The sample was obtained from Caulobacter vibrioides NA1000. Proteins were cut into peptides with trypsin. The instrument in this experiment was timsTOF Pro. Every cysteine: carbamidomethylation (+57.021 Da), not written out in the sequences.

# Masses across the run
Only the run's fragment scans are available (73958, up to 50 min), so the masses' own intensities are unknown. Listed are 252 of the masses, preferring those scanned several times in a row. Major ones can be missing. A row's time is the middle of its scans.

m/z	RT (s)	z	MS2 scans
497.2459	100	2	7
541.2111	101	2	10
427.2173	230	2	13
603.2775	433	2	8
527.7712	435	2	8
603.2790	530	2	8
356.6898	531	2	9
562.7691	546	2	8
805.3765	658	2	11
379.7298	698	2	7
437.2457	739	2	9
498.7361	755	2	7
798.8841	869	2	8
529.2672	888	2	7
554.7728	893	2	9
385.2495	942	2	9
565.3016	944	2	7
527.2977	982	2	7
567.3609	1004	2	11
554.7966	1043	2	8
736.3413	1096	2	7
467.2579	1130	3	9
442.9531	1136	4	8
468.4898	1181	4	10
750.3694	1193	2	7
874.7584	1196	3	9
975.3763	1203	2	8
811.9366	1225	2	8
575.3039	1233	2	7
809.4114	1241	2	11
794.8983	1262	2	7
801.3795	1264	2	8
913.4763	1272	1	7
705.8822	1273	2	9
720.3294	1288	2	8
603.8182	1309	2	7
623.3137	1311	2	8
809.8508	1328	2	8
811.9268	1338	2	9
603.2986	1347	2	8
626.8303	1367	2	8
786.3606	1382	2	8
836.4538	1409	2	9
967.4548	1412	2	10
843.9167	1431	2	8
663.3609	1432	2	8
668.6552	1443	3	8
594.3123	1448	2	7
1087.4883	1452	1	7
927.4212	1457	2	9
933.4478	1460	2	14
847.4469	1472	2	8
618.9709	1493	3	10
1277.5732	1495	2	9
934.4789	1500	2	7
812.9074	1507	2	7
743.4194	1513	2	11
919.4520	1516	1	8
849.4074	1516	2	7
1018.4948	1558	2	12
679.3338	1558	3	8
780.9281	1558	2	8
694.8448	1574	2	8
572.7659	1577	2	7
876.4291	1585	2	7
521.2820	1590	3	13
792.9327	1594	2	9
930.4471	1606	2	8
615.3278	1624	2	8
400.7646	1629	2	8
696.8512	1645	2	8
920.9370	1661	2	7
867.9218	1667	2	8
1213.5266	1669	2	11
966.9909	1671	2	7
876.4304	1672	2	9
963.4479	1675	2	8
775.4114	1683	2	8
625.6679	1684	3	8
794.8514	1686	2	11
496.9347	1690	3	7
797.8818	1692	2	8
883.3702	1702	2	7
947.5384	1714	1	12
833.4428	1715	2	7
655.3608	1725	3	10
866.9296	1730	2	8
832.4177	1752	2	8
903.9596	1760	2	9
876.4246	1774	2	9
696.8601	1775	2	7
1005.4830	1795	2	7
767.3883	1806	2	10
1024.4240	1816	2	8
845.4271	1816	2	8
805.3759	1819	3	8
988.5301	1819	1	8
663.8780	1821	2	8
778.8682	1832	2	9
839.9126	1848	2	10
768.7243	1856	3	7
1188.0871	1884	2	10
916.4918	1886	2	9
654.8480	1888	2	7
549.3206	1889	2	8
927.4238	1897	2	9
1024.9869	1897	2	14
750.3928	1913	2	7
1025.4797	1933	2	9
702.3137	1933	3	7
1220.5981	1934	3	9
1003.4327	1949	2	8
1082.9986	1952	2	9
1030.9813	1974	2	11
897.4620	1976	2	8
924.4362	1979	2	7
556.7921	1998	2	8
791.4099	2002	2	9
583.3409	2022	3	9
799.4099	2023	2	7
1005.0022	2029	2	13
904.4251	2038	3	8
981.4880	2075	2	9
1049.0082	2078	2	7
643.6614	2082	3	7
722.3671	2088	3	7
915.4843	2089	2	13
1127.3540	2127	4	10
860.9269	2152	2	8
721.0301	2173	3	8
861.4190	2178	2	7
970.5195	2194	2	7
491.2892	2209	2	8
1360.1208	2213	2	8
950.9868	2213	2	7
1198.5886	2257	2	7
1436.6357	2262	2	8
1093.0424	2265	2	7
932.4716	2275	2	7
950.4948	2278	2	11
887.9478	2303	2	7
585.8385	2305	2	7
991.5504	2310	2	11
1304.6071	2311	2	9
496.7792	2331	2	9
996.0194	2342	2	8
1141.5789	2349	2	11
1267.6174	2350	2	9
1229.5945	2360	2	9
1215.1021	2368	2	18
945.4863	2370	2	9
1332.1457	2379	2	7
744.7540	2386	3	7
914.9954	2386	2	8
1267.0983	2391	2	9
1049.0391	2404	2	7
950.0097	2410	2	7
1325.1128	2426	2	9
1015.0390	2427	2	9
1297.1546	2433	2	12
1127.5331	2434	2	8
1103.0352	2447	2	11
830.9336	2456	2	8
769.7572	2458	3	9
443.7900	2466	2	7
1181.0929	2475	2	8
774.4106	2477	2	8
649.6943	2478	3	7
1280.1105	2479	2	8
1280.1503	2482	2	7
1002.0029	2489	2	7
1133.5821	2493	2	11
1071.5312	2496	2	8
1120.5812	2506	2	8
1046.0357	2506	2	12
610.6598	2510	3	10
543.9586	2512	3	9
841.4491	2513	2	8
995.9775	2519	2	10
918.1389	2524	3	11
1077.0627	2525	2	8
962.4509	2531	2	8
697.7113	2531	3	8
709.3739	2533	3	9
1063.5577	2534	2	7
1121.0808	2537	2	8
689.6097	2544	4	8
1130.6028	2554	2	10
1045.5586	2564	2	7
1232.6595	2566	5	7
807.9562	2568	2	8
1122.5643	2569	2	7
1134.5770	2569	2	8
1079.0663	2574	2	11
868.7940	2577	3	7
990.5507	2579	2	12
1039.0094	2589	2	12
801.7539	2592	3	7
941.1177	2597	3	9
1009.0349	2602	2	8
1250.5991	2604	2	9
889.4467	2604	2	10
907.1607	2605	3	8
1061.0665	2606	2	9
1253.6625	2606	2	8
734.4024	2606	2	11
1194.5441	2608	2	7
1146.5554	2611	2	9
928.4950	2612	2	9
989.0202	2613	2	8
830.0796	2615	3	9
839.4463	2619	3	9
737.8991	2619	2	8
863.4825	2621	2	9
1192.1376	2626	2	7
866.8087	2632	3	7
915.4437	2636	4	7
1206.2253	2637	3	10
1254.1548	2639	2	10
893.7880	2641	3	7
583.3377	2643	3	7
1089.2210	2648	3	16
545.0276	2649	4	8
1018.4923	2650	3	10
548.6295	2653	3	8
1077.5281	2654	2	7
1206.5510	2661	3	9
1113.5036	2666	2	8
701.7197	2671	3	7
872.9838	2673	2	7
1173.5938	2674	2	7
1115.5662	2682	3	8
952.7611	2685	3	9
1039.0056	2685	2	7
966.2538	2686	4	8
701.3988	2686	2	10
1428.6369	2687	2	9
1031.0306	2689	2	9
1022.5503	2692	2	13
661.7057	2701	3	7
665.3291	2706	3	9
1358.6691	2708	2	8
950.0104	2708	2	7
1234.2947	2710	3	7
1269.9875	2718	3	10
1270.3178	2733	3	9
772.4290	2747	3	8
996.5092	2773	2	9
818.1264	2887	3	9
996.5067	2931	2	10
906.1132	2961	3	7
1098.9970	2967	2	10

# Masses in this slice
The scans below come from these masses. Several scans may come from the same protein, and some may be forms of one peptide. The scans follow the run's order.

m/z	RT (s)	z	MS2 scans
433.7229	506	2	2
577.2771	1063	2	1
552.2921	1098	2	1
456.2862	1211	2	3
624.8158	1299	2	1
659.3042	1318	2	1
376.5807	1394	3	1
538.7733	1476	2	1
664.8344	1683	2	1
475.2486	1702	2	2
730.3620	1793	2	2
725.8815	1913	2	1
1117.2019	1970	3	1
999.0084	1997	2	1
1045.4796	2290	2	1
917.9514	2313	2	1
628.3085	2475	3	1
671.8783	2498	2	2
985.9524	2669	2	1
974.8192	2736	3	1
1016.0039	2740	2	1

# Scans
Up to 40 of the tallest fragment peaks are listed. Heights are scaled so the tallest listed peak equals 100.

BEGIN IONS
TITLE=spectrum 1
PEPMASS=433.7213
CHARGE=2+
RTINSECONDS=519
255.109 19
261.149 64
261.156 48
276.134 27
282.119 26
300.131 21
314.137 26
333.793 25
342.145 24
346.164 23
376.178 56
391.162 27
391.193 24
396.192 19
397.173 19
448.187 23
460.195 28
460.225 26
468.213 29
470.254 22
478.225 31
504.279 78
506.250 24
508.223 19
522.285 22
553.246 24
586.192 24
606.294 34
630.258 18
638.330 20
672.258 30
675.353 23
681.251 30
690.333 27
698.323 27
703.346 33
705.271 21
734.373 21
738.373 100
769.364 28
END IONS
Annotated peaks: {"261.156": "y2", "376.178": "y3", "504.279": "y4", "606.294": "b6", "738.373": "y6"}
Candidates: {"GASFKDNK": "probable"}
Source protein: Beta-barrel porin type 2 (CCNA_00162, A0A0H3C3X1)

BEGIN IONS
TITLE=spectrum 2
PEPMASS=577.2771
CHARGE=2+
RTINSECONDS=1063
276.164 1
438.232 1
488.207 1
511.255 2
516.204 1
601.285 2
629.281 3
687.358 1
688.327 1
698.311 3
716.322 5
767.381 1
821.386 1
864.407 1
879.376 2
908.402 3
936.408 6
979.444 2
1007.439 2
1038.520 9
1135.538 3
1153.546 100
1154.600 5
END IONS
Annotated peaks: {"438.232": "y4", "488.207": "a4", "511.255": "y9-NH3(2+)", "516.204": "b4", "629.281": "b5", "688.327": "a6", "698.311": "b6-H2O", "716.322": "b6", "767.381": "y7", "864.407": "y8-H2O", "879.376": "b7", "908.402": "a8", "936.408": "b8", "979.444": "a9", "1007.439": "b9", "1038.520": "y9", "1153.546": "p"}
Candidates: {"DRN(+0.98)ELSYGAK": "secure"}
Source protein: Beta-barrel porin type 2 (CCNA_00162, A0A0H3C3X1)

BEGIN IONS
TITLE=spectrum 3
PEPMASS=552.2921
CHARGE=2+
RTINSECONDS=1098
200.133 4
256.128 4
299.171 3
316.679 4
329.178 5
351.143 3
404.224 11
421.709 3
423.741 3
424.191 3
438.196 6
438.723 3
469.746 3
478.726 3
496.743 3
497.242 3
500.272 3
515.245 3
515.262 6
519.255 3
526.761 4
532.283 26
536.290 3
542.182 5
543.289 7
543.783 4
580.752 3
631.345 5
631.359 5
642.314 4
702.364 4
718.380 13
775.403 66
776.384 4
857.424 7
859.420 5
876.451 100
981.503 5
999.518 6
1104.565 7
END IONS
Annotated peaks: {"329.178": "b3", "404.224": "y3", "532.283": "y4", "543.289": "p-H2O(2+)", "543.783": "p-NH3(2+)", "718.380": "y6", "775.403": "y7", "859.420": "y8-NH3", "876.451": "y8"}
Candidates: {"NLTGSVQTQR": "secure"}
Source protein: Beta-barrel porin type 2 (CCNA_00162, A0A0H3C3X1)

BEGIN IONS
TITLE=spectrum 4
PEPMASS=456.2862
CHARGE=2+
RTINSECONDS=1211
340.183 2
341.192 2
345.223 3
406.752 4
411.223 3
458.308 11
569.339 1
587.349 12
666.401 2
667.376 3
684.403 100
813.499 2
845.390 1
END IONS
Annotated peaks: {"340.183": "internal PEL", "345.223": "y3", "406.752": "y7(2+)", "411.223": "internal PELA", "458.308": "y4", "569.339": "y5-H2O", "587.349": "y5", "667.376": "y6-NH3", "684.403": "y6"}
Candidates: {"VKPELAVR": "secure"}
Source protein: Beta-barrel porin type 2 (CCNA_00162, A0A0H3C3X1)

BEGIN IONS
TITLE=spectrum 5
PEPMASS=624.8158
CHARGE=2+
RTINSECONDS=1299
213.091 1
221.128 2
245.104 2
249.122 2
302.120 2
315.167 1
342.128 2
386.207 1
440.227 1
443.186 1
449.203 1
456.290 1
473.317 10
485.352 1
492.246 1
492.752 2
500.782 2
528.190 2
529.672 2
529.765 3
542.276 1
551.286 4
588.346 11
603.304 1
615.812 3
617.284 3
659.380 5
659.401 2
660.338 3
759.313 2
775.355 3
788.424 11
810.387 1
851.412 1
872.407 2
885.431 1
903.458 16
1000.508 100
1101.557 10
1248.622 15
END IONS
Annotated peaks: {"221.128": "a2", "249.122": "b2", "342.128": "internal PDE", "386.207": "y7-NH3(2+)", "443.186": "b4-H2O", "456.290": "y4-NH3", "473.317": "y4", "492.246": "y9-NH3(2+)", "492.752": "y9-NH3(2+) isotope", "528.190": "internal PDEAD", "542.276": "y10-H2O(2+)", "551.286": "y10(2+)", "588.346": "y5", "615.812": "p-H2O(2+)", "659.380": "y6", "788.424": "y7", "885.431": "y8-H2O", "903.458": "y8", "1000.508": "y9", "1101.557": "y10", "1248.622": "p"}
Candidates: {"FTPDEADGLRK": "secure"}
Source protein: Error-prone DNA polymerase (dnaE2, B8H427)

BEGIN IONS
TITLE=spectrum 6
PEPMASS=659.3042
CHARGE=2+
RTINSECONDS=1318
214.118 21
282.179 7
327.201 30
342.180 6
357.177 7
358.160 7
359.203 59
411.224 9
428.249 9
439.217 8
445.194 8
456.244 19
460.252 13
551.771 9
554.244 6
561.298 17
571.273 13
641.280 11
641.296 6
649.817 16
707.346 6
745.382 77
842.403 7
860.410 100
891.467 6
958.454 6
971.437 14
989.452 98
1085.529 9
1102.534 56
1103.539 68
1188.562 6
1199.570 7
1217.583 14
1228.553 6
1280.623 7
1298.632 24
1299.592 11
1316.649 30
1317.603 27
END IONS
Annotated peaks: {"707.346": "y6", "891.467": "y8", "1188.562": "y10", "1317.603": "p"}
Candidates: {"EHCAIQEAGFR": "probable"}
Source protein: Error-prone DNA polymerase (dnaE2, B8H427)
Probably co-isolated: VNIEDSPTTPSR (2+), giving b2 214.118, b3 327.201, y3 359.203, b4 456.244, y4 460.252, y5 561.298, b5 571.273, y7 745.382, y8 860.410, y9 989.452, y10 1102.534

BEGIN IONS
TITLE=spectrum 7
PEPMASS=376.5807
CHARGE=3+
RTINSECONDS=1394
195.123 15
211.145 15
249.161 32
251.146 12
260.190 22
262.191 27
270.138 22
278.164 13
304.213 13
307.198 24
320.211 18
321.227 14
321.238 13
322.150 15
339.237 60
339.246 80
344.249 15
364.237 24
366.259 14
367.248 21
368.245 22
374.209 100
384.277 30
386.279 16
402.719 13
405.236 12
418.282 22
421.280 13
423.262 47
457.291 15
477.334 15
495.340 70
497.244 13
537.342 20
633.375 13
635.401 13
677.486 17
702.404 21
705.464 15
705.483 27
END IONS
Annotated peaks: {"339.237": "internal PIK", "339.246": "a3", "367.248": "b3", "374.209": "internal PIY", "423.262": "y3", "477.334": "b4-H2O", "495.340": "b4", "677.486": "a6", "705.483": "b6"}
Candidates: {"RPIKPIYIK": "probable"}
Source protein: HicA-related toxin-antitoxin protein (CCNA_03983, A0A0H3IXU9)

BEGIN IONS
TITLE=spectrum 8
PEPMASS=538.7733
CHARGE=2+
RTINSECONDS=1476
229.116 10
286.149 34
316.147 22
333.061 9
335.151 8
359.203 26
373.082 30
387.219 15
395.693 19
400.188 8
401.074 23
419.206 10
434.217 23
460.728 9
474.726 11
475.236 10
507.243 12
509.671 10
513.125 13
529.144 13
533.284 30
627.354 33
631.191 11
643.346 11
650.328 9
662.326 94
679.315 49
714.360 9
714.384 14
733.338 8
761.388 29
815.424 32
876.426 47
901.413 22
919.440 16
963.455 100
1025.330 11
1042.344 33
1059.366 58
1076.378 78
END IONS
Annotated peaks: {"316.147": "b3", "335.151": "y2", "434.217": "y3", "533.284": "y4", "662.326": "y5", "761.388": "y6", "876.426": "y7", "963.455": "y8"}
Candidates: {"ISDVEVVCR": "secure"}
Source protein: HicA-related toxin-antitoxin protein (CCNA_03983, A0A0H3IXU9)

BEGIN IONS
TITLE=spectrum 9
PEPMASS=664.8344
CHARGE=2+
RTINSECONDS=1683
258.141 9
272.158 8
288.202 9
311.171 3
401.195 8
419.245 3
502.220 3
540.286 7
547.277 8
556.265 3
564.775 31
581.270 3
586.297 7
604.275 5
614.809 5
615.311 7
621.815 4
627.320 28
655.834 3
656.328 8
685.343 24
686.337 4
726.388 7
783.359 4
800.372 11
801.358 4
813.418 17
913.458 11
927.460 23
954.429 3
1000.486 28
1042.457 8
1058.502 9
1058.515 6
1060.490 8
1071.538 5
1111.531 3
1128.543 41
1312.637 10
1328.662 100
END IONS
Annotated peaks: {"258.141": "b3", "272.158": "internal ASI", "311.171": "b4-H2O", "419.245": "y3", "556.265": "y10-NH3(2+)", "564.775": "y10(2+)", "655.834": "p-H2O(2+)", "685.343": "y5", "800.372": "y6", "913.458": "y7", "1000.486": "y8", "1128.543": "y10", "1328.662": "p"}
Candidates: {"TVGASIDHELMR": "secure"}
Source protein: Beta-barrel porin type 2 (CCNA_00162, A0A0H3C3X1)

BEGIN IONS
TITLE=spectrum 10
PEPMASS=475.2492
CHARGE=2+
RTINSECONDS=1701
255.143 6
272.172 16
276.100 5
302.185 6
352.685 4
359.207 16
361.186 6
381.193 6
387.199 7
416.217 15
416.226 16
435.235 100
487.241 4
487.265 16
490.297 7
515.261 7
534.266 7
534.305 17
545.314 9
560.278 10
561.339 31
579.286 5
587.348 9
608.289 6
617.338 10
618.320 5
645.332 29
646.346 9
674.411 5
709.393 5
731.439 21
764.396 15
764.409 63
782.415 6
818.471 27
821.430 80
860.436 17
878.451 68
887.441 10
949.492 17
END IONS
Annotated peaks: {"255.143": "y2-NH3", "272.172": "y2", "435.235": "y3", "487.265": "a6", "515.261": "b6", "534.305": "y4", "617.338": "y5", "764.409": "y6", "821.430": "y7", "860.436": "y8-H2O", "878.451": "y8", "949.492": "p"}
Candidates: {"AGGFT(-18.01)VYPR": "probable"}
Source protein: Beta-barrel porin type 2 (CCNA_00162, A0A0H3C3X1)

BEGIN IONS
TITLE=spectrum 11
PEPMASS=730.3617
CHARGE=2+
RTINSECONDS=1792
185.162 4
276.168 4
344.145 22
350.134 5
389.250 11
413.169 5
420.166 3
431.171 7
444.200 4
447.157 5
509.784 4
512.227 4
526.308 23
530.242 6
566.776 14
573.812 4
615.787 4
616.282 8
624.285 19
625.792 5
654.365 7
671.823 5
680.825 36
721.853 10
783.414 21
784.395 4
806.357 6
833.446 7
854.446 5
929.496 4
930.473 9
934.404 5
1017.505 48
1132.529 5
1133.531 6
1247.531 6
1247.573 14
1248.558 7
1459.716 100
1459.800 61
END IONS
Annotated peaks: {"185.162": "a2", "276.168": "y2", "344.145": "internal LDD", "350.134": "internal DSF", "389.250": "y3", "512.227": "b5-H2O", "526.308": "y4", "530.242": "b5", "566.776": "y9(2+)", "624.285": "y10(2+)", "654.365": "y5", "671.823": "y11-H2O(2+)", "680.825": "y11(2+)", "721.853": "p-NH3(2+)", "783.414": "y6", "806.357": "b7", "930.473": "y7", "934.404": "b8", "1017.505": "y8", "1132.529": "y9", "1133.531": "y9 isotope", "1247.573": "y10", "1459.716": "p"}
Candidates: {"VLDDSFEQHLTR": "secure"}
Source protein: Error-prone DNA polymerase (dnaE2, B8H427)

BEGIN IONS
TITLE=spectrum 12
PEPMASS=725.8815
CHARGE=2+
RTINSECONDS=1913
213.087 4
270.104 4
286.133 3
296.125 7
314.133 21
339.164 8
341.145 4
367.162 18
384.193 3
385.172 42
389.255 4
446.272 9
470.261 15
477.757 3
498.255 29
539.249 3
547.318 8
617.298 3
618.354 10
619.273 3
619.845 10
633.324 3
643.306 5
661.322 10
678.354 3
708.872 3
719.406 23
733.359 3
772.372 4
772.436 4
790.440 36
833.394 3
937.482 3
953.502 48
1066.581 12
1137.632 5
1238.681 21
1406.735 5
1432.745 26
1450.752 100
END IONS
Annotated peaks: {"213.087": "b2", "296.125": "b3-H2O", "314.133": "b3", "367.162": "b4-H2O", "385.172": "b4", "389.255": "y3", "446.272": "y4", "470.261": "a5", "498.255": "b5", "547.318": "y5", "618.354": "y6", "619.845": "y12(2+)", "633.324": "a6", "643.306": "b6-H2O", "661.322": "b6", "719.406": "y7", "772.436": "y8-H2O", "790.440": "y8", "833.394": "b8", "953.502": "y9", "1066.581": "y10", "1137.632": "y11", "1238.681": "y12", "1450.752": "p"}
Candidates: {"PDTAIYATATGNKK": "secure"}
Source protein: Beta-barrel porin type 2 (CCNA_00162, A0A0H3C3X1)

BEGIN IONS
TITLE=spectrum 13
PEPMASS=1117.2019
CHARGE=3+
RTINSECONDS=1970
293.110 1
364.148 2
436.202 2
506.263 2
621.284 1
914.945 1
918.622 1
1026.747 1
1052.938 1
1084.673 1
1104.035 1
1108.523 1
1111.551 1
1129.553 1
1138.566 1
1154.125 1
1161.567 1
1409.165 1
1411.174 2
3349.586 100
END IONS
Annotated peaks: {"364.148": "b3", "621.284": "b6", "3349.586": "p"}
Candidates: {"AEYAVSPDTAIYATATGNKKDYDTNVATQDR": "uncertain"}
Source protein: Beta-barrel porin type 2 (CCNA_00162, A0A0H3C3X1), if the peptide is right

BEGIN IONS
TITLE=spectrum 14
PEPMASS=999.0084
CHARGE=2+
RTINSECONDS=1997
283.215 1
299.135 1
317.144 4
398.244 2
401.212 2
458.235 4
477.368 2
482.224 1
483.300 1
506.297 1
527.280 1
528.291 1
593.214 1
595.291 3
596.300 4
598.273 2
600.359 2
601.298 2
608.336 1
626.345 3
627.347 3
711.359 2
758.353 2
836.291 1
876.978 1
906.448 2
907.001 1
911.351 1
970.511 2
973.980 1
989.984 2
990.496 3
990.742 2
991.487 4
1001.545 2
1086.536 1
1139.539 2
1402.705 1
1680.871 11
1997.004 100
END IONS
Annotated peaks: {"299.135": "b4-H2O", "317.144": "b4", "401.212": "y3", "458.235": "y4", "527.280": "b6", "595.291": "y5", "608.336": "b7-H2O", "626.345": "b7", "758.353": "y6", "970.511": "y8", "989.984": "p-H2O(2+)", "990.496": "p-NH3(2+)", "1402.705": "b14", "1680.871": "y15", "1997.004": "p"}
Candidates: {"TSGAPIVATNDVLYHGPER": "probable"}
Source protein: Error-prone DNA polymerase (dnaE2, B8H427)

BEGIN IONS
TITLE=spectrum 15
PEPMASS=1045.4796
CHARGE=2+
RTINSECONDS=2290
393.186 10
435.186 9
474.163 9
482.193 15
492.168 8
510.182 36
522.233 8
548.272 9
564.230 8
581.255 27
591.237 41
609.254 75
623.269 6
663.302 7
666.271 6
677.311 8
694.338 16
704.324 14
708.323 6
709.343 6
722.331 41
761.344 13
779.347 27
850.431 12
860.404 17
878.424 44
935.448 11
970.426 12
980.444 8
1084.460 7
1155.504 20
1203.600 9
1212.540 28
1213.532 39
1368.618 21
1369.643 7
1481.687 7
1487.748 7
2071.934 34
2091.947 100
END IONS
Annotated peaks: {"393.186": "y3", "435.186": "internal DGYV", "492.168": "b5-H2O", "510.182": "b5", "522.233": "y4", "581.255": "a6", "591.237": "b6-H2O", "609.254": "b6", "694.338": "a7", "704.324": "b7-H2O", "708.323": "y6", "722.331": "b7", "761.344": "b8-H2O", "779.347": "b8", "850.431": "a9", "860.404": "b9-H2O", "878.424": "b9", "935.448": "b10", "970.426": "y8", "1084.460": "y9", "1155.504": "y10", "1212.540": "y11", "1368.618": "y13", "1481.687": "b15"}
Candidates: {"SSDGYVIGVGANFDVSEAM(+15.99)R": "secure"}
Source protein: Beta-barrel porin type 2 (CCNA_00162, A0A0H3C3X1)

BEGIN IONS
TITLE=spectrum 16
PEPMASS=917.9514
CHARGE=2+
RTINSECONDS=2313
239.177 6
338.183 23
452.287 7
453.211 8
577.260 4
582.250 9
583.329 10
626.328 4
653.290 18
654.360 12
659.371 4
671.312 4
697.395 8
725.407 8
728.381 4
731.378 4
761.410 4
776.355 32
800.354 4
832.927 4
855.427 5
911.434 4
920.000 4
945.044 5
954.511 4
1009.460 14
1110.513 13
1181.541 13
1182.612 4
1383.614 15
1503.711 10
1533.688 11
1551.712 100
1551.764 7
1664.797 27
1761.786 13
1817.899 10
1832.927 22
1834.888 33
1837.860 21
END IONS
Annotated peaks: {"338.183": "y2", "452.287": "b5", "453.211": "y3", "582.250": "y4", "583.329": "b6", "653.290": "y5", "654.360": "b7", "725.407": "b8", "776.355": "y14(2+)", "954.511": "b10", "1009.460": "y8", "1110.513": "y9", "1181.541": "y10", "1182.612": "b12", "1383.614": "y12", "1533.688": "y14-H2O", "1551.712": "y14", "1664.797": "y15"}
Candidates: {"VALPAMAATQEVAEDYR": "secure"}
Source protein: Error-prone DNA polymerase (dnaE2, B8H427)

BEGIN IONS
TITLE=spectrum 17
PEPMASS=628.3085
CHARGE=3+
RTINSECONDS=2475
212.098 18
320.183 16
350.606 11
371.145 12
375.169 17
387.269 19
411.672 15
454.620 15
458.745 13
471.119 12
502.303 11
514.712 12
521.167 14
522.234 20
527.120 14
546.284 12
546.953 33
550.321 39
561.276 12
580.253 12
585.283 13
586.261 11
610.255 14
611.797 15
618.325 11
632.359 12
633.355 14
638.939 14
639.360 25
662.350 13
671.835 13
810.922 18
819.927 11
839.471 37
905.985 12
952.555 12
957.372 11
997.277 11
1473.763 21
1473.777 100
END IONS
Annotated peaks: {"320.183": "y5(2+)", "375.169": "internal YPN", "387.269": "y3", "502.303": "y4", "522.234": "internal PNYF", "546.284": "y13(3+)", "550.321": "y9(2+)", "639.360": "y5", "839.471": "y7", "952.555": "y8", "1473.777": "y12"}
Candidates: {"MDYPNYFITVHDIVR": "secure"}
Source protein: Error-prone DNA polymerase (dnaE2, B8H427)

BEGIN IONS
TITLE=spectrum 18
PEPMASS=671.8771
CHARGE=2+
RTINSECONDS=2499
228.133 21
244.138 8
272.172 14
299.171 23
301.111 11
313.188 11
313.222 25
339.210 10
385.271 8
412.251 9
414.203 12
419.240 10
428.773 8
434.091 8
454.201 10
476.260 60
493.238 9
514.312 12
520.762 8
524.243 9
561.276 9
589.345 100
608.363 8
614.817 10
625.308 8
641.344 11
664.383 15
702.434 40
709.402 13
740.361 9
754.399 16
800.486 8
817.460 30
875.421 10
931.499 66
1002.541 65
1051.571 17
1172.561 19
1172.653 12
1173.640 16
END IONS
Annotated peaks: {"228.133": "b3", "272.172": "y2", "299.171": "internal LAN", "412.251": "b5", "419.240": "y3", "476.260": "y4", "589.345": "y5", "702.434": "y6", "754.399": "b8", "817.460": "y7", "931.499": "y8", "1002.541": "y9", "1172.653": "y11"}
Candidates: {"AVGLANDLIGFPR": "secure"}
Source protein: Error-prone DNA polymerase (dnaE2, B8H427)

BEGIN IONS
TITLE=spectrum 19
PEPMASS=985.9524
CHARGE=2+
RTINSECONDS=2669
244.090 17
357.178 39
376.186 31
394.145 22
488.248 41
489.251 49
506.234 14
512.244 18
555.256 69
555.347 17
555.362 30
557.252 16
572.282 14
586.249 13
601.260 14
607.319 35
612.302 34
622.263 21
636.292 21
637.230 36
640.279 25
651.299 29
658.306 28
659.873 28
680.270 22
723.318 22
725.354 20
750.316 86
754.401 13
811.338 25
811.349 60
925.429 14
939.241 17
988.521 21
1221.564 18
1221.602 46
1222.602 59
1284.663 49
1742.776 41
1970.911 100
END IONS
Annotated peaks: {"376.186": "b3", "394.145": "internal DFM", "488.248": "y4", "622.263": "b5", "651.299": "y5", "750.316": "b7", "811.338": "y6", "1221.602": "y10", "1222.602": "y10 isotope", "1742.776": "y15", "1970.911": "p"}
Candidates: {"LDFMDGAPSLLCYPTDR": "probable"}
Source protein: Error-prone DNA polymerase (dnaE2, B8H427)

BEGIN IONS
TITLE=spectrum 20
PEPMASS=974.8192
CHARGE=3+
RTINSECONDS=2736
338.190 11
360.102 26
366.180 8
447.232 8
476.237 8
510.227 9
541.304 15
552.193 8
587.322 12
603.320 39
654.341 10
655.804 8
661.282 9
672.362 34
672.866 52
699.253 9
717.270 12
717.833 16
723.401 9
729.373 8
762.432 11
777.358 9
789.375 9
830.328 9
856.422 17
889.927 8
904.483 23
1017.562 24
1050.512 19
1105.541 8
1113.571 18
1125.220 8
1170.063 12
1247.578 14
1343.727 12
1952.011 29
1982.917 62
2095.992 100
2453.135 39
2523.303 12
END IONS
Annotated peaks: {"447.232": "y4", "603.320": "y6", "672.362": "y13(2+)", "672.866": "y13(2+) isotope", "904.483": "y9", "1017.562": "y10", "1343.727": "y13"}
Candidates: {"EISGFNANANVEWFPTQLTTVGVNASR": "uncertain"}
Source protein: Beta-barrel porin type 2 (CCNA_00162, A0A0H3C3X1), if the peptide is right
Probably co-isolated: DDEIDEILGFNLGADDYMHKPFSQR (3+), giving b3 360.102, y17 1982.917, y18 2095.992, y21 2453.135

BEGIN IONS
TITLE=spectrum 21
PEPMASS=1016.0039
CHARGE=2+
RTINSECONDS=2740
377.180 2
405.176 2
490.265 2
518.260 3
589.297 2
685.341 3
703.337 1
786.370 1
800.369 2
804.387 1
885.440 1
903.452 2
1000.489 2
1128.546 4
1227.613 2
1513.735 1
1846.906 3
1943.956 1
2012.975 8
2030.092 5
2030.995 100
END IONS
Against scan 9, this peptide measures about 702.34 Da heavier. Shared peaks include scan 9's y5, y6, y8 and y10.
Annotated peaks: {"377.180": "a4", "405.176": "b4", "490.265": "a5", "518.260": "b5", "589.297": "b6", "685.341": "y5", "703.337": "b7", "786.370": "b8-H2O", "800.369": "y6", "804.387": "b8", "885.440": "b9-H2O", "903.452": "b9", "1000.489": "y8", "1128.546": "y10", "1227.613": "y11", "1513.735": "y14", "1846.906": "y17", "1943.956": "y18", "2030.995": "p"}
Candidates: {"SPGYIANTVGASIDHELMR": "secure"}
Source protein: Beta-barrel porin type 2 (CCNA_00162, A0A0H3C3X1)

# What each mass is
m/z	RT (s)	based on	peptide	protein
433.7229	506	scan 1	GASFKDNK	Beta-barrel porin type 2 (A0A0H3C3X1)
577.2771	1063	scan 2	DRN(+0.98)ELSYGAK	Beta-barrel porin type 2 (A0A0H3C3X1)
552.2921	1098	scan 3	NLTGSVQTQR	Beta-barrel porin type 2 (A0A0H3C3X1)
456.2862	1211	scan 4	VKPELAVR	Beta-barrel porin type 2 (A0A0H3C3X1)
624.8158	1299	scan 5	FTPDEADGLRK	dnaE2
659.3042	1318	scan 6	EHCAIQEAGFR	dnaE2
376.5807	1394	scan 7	RPIKPIYIK	HicA-related toxin-antitoxin protein (A0A0H3IXU9)
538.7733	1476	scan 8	ISDVEVVCR	HicA-related toxin-antitoxin protein (A0A0H3IXU9)
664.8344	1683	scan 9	TVGASIDHELMR	Beta-barrel porin type 2 (A0A0H3C3X1)
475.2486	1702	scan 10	AGGFT(-18.01)VYPR	Beta-barrel porin type 2 (A0A0H3C3X1)
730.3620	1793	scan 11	VLDDSFEQHLTR	dnaE2
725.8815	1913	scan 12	PDTAIYATATGNKK	Beta-barrel porin type 2 (A0A0H3C3X1)
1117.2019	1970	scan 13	AEYAVSPDTAIYATATGNKKDYDTNVATQDR (uncertain)	Beta-barrel porin type 2 (A0A0H3C3X1), if the peptide is right
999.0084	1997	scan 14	TSGAPIVATNDVLYHGPER	dnaE2
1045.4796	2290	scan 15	SSDGYVIGVGANFDVSEAM(+15.99)R	Beta-barrel porin type 2 (A0A0H3C3X1)
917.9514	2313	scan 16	VALPAMAATQEVAEDYR	dnaE2
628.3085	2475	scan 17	MDYPNYFITVHDIVR	dnaE2
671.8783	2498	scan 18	AVGLANDLIGFPR	dnaE2
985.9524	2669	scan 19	LDFMDGAPSLLCYPTDR	dnaE2
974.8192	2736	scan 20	EISGFNANANVEWFPTQLTTVGVNASR (uncertain)	Beta-barrel porin type 2 (A0A0H3C3X1), if the peptide is right
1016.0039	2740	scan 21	SPGYIANTVGASIDHELMR	Beta-barrel porin type 2 (A0A0H3C3X1)

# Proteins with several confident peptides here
- Scans 1, 2, 3, 4, 9, 10, 12, 15 and 21: 9 peptides of Beta-barrel porin type 2 (CCNA_00162, A0A0H3C3X1). These scans cover residues 53-61, 87-94, 139-148, 215-224, 231-244, 256-275, 330-348 and 406-413 of its 422 residues. Scans 13 and 20 may belong here too.
- Scans 5, 6, 11, 14, 16, 17, 18 and 19: 8 peptides of Error-prone DNA polymerase (dnaE2, B8H427). These scans cover residues 70-86, 131-142, 176-194, 206-216, 312-326, 467-479, 674-684 and 921-937 of its 1083 residues.
- Scans 7 and 8: 2 peptides of HicA-related toxin-antitoxin protein (CCNA_03983, A0A0H3IXU9). These scans cover residues 21-29 and 62-70 of its 86 residues.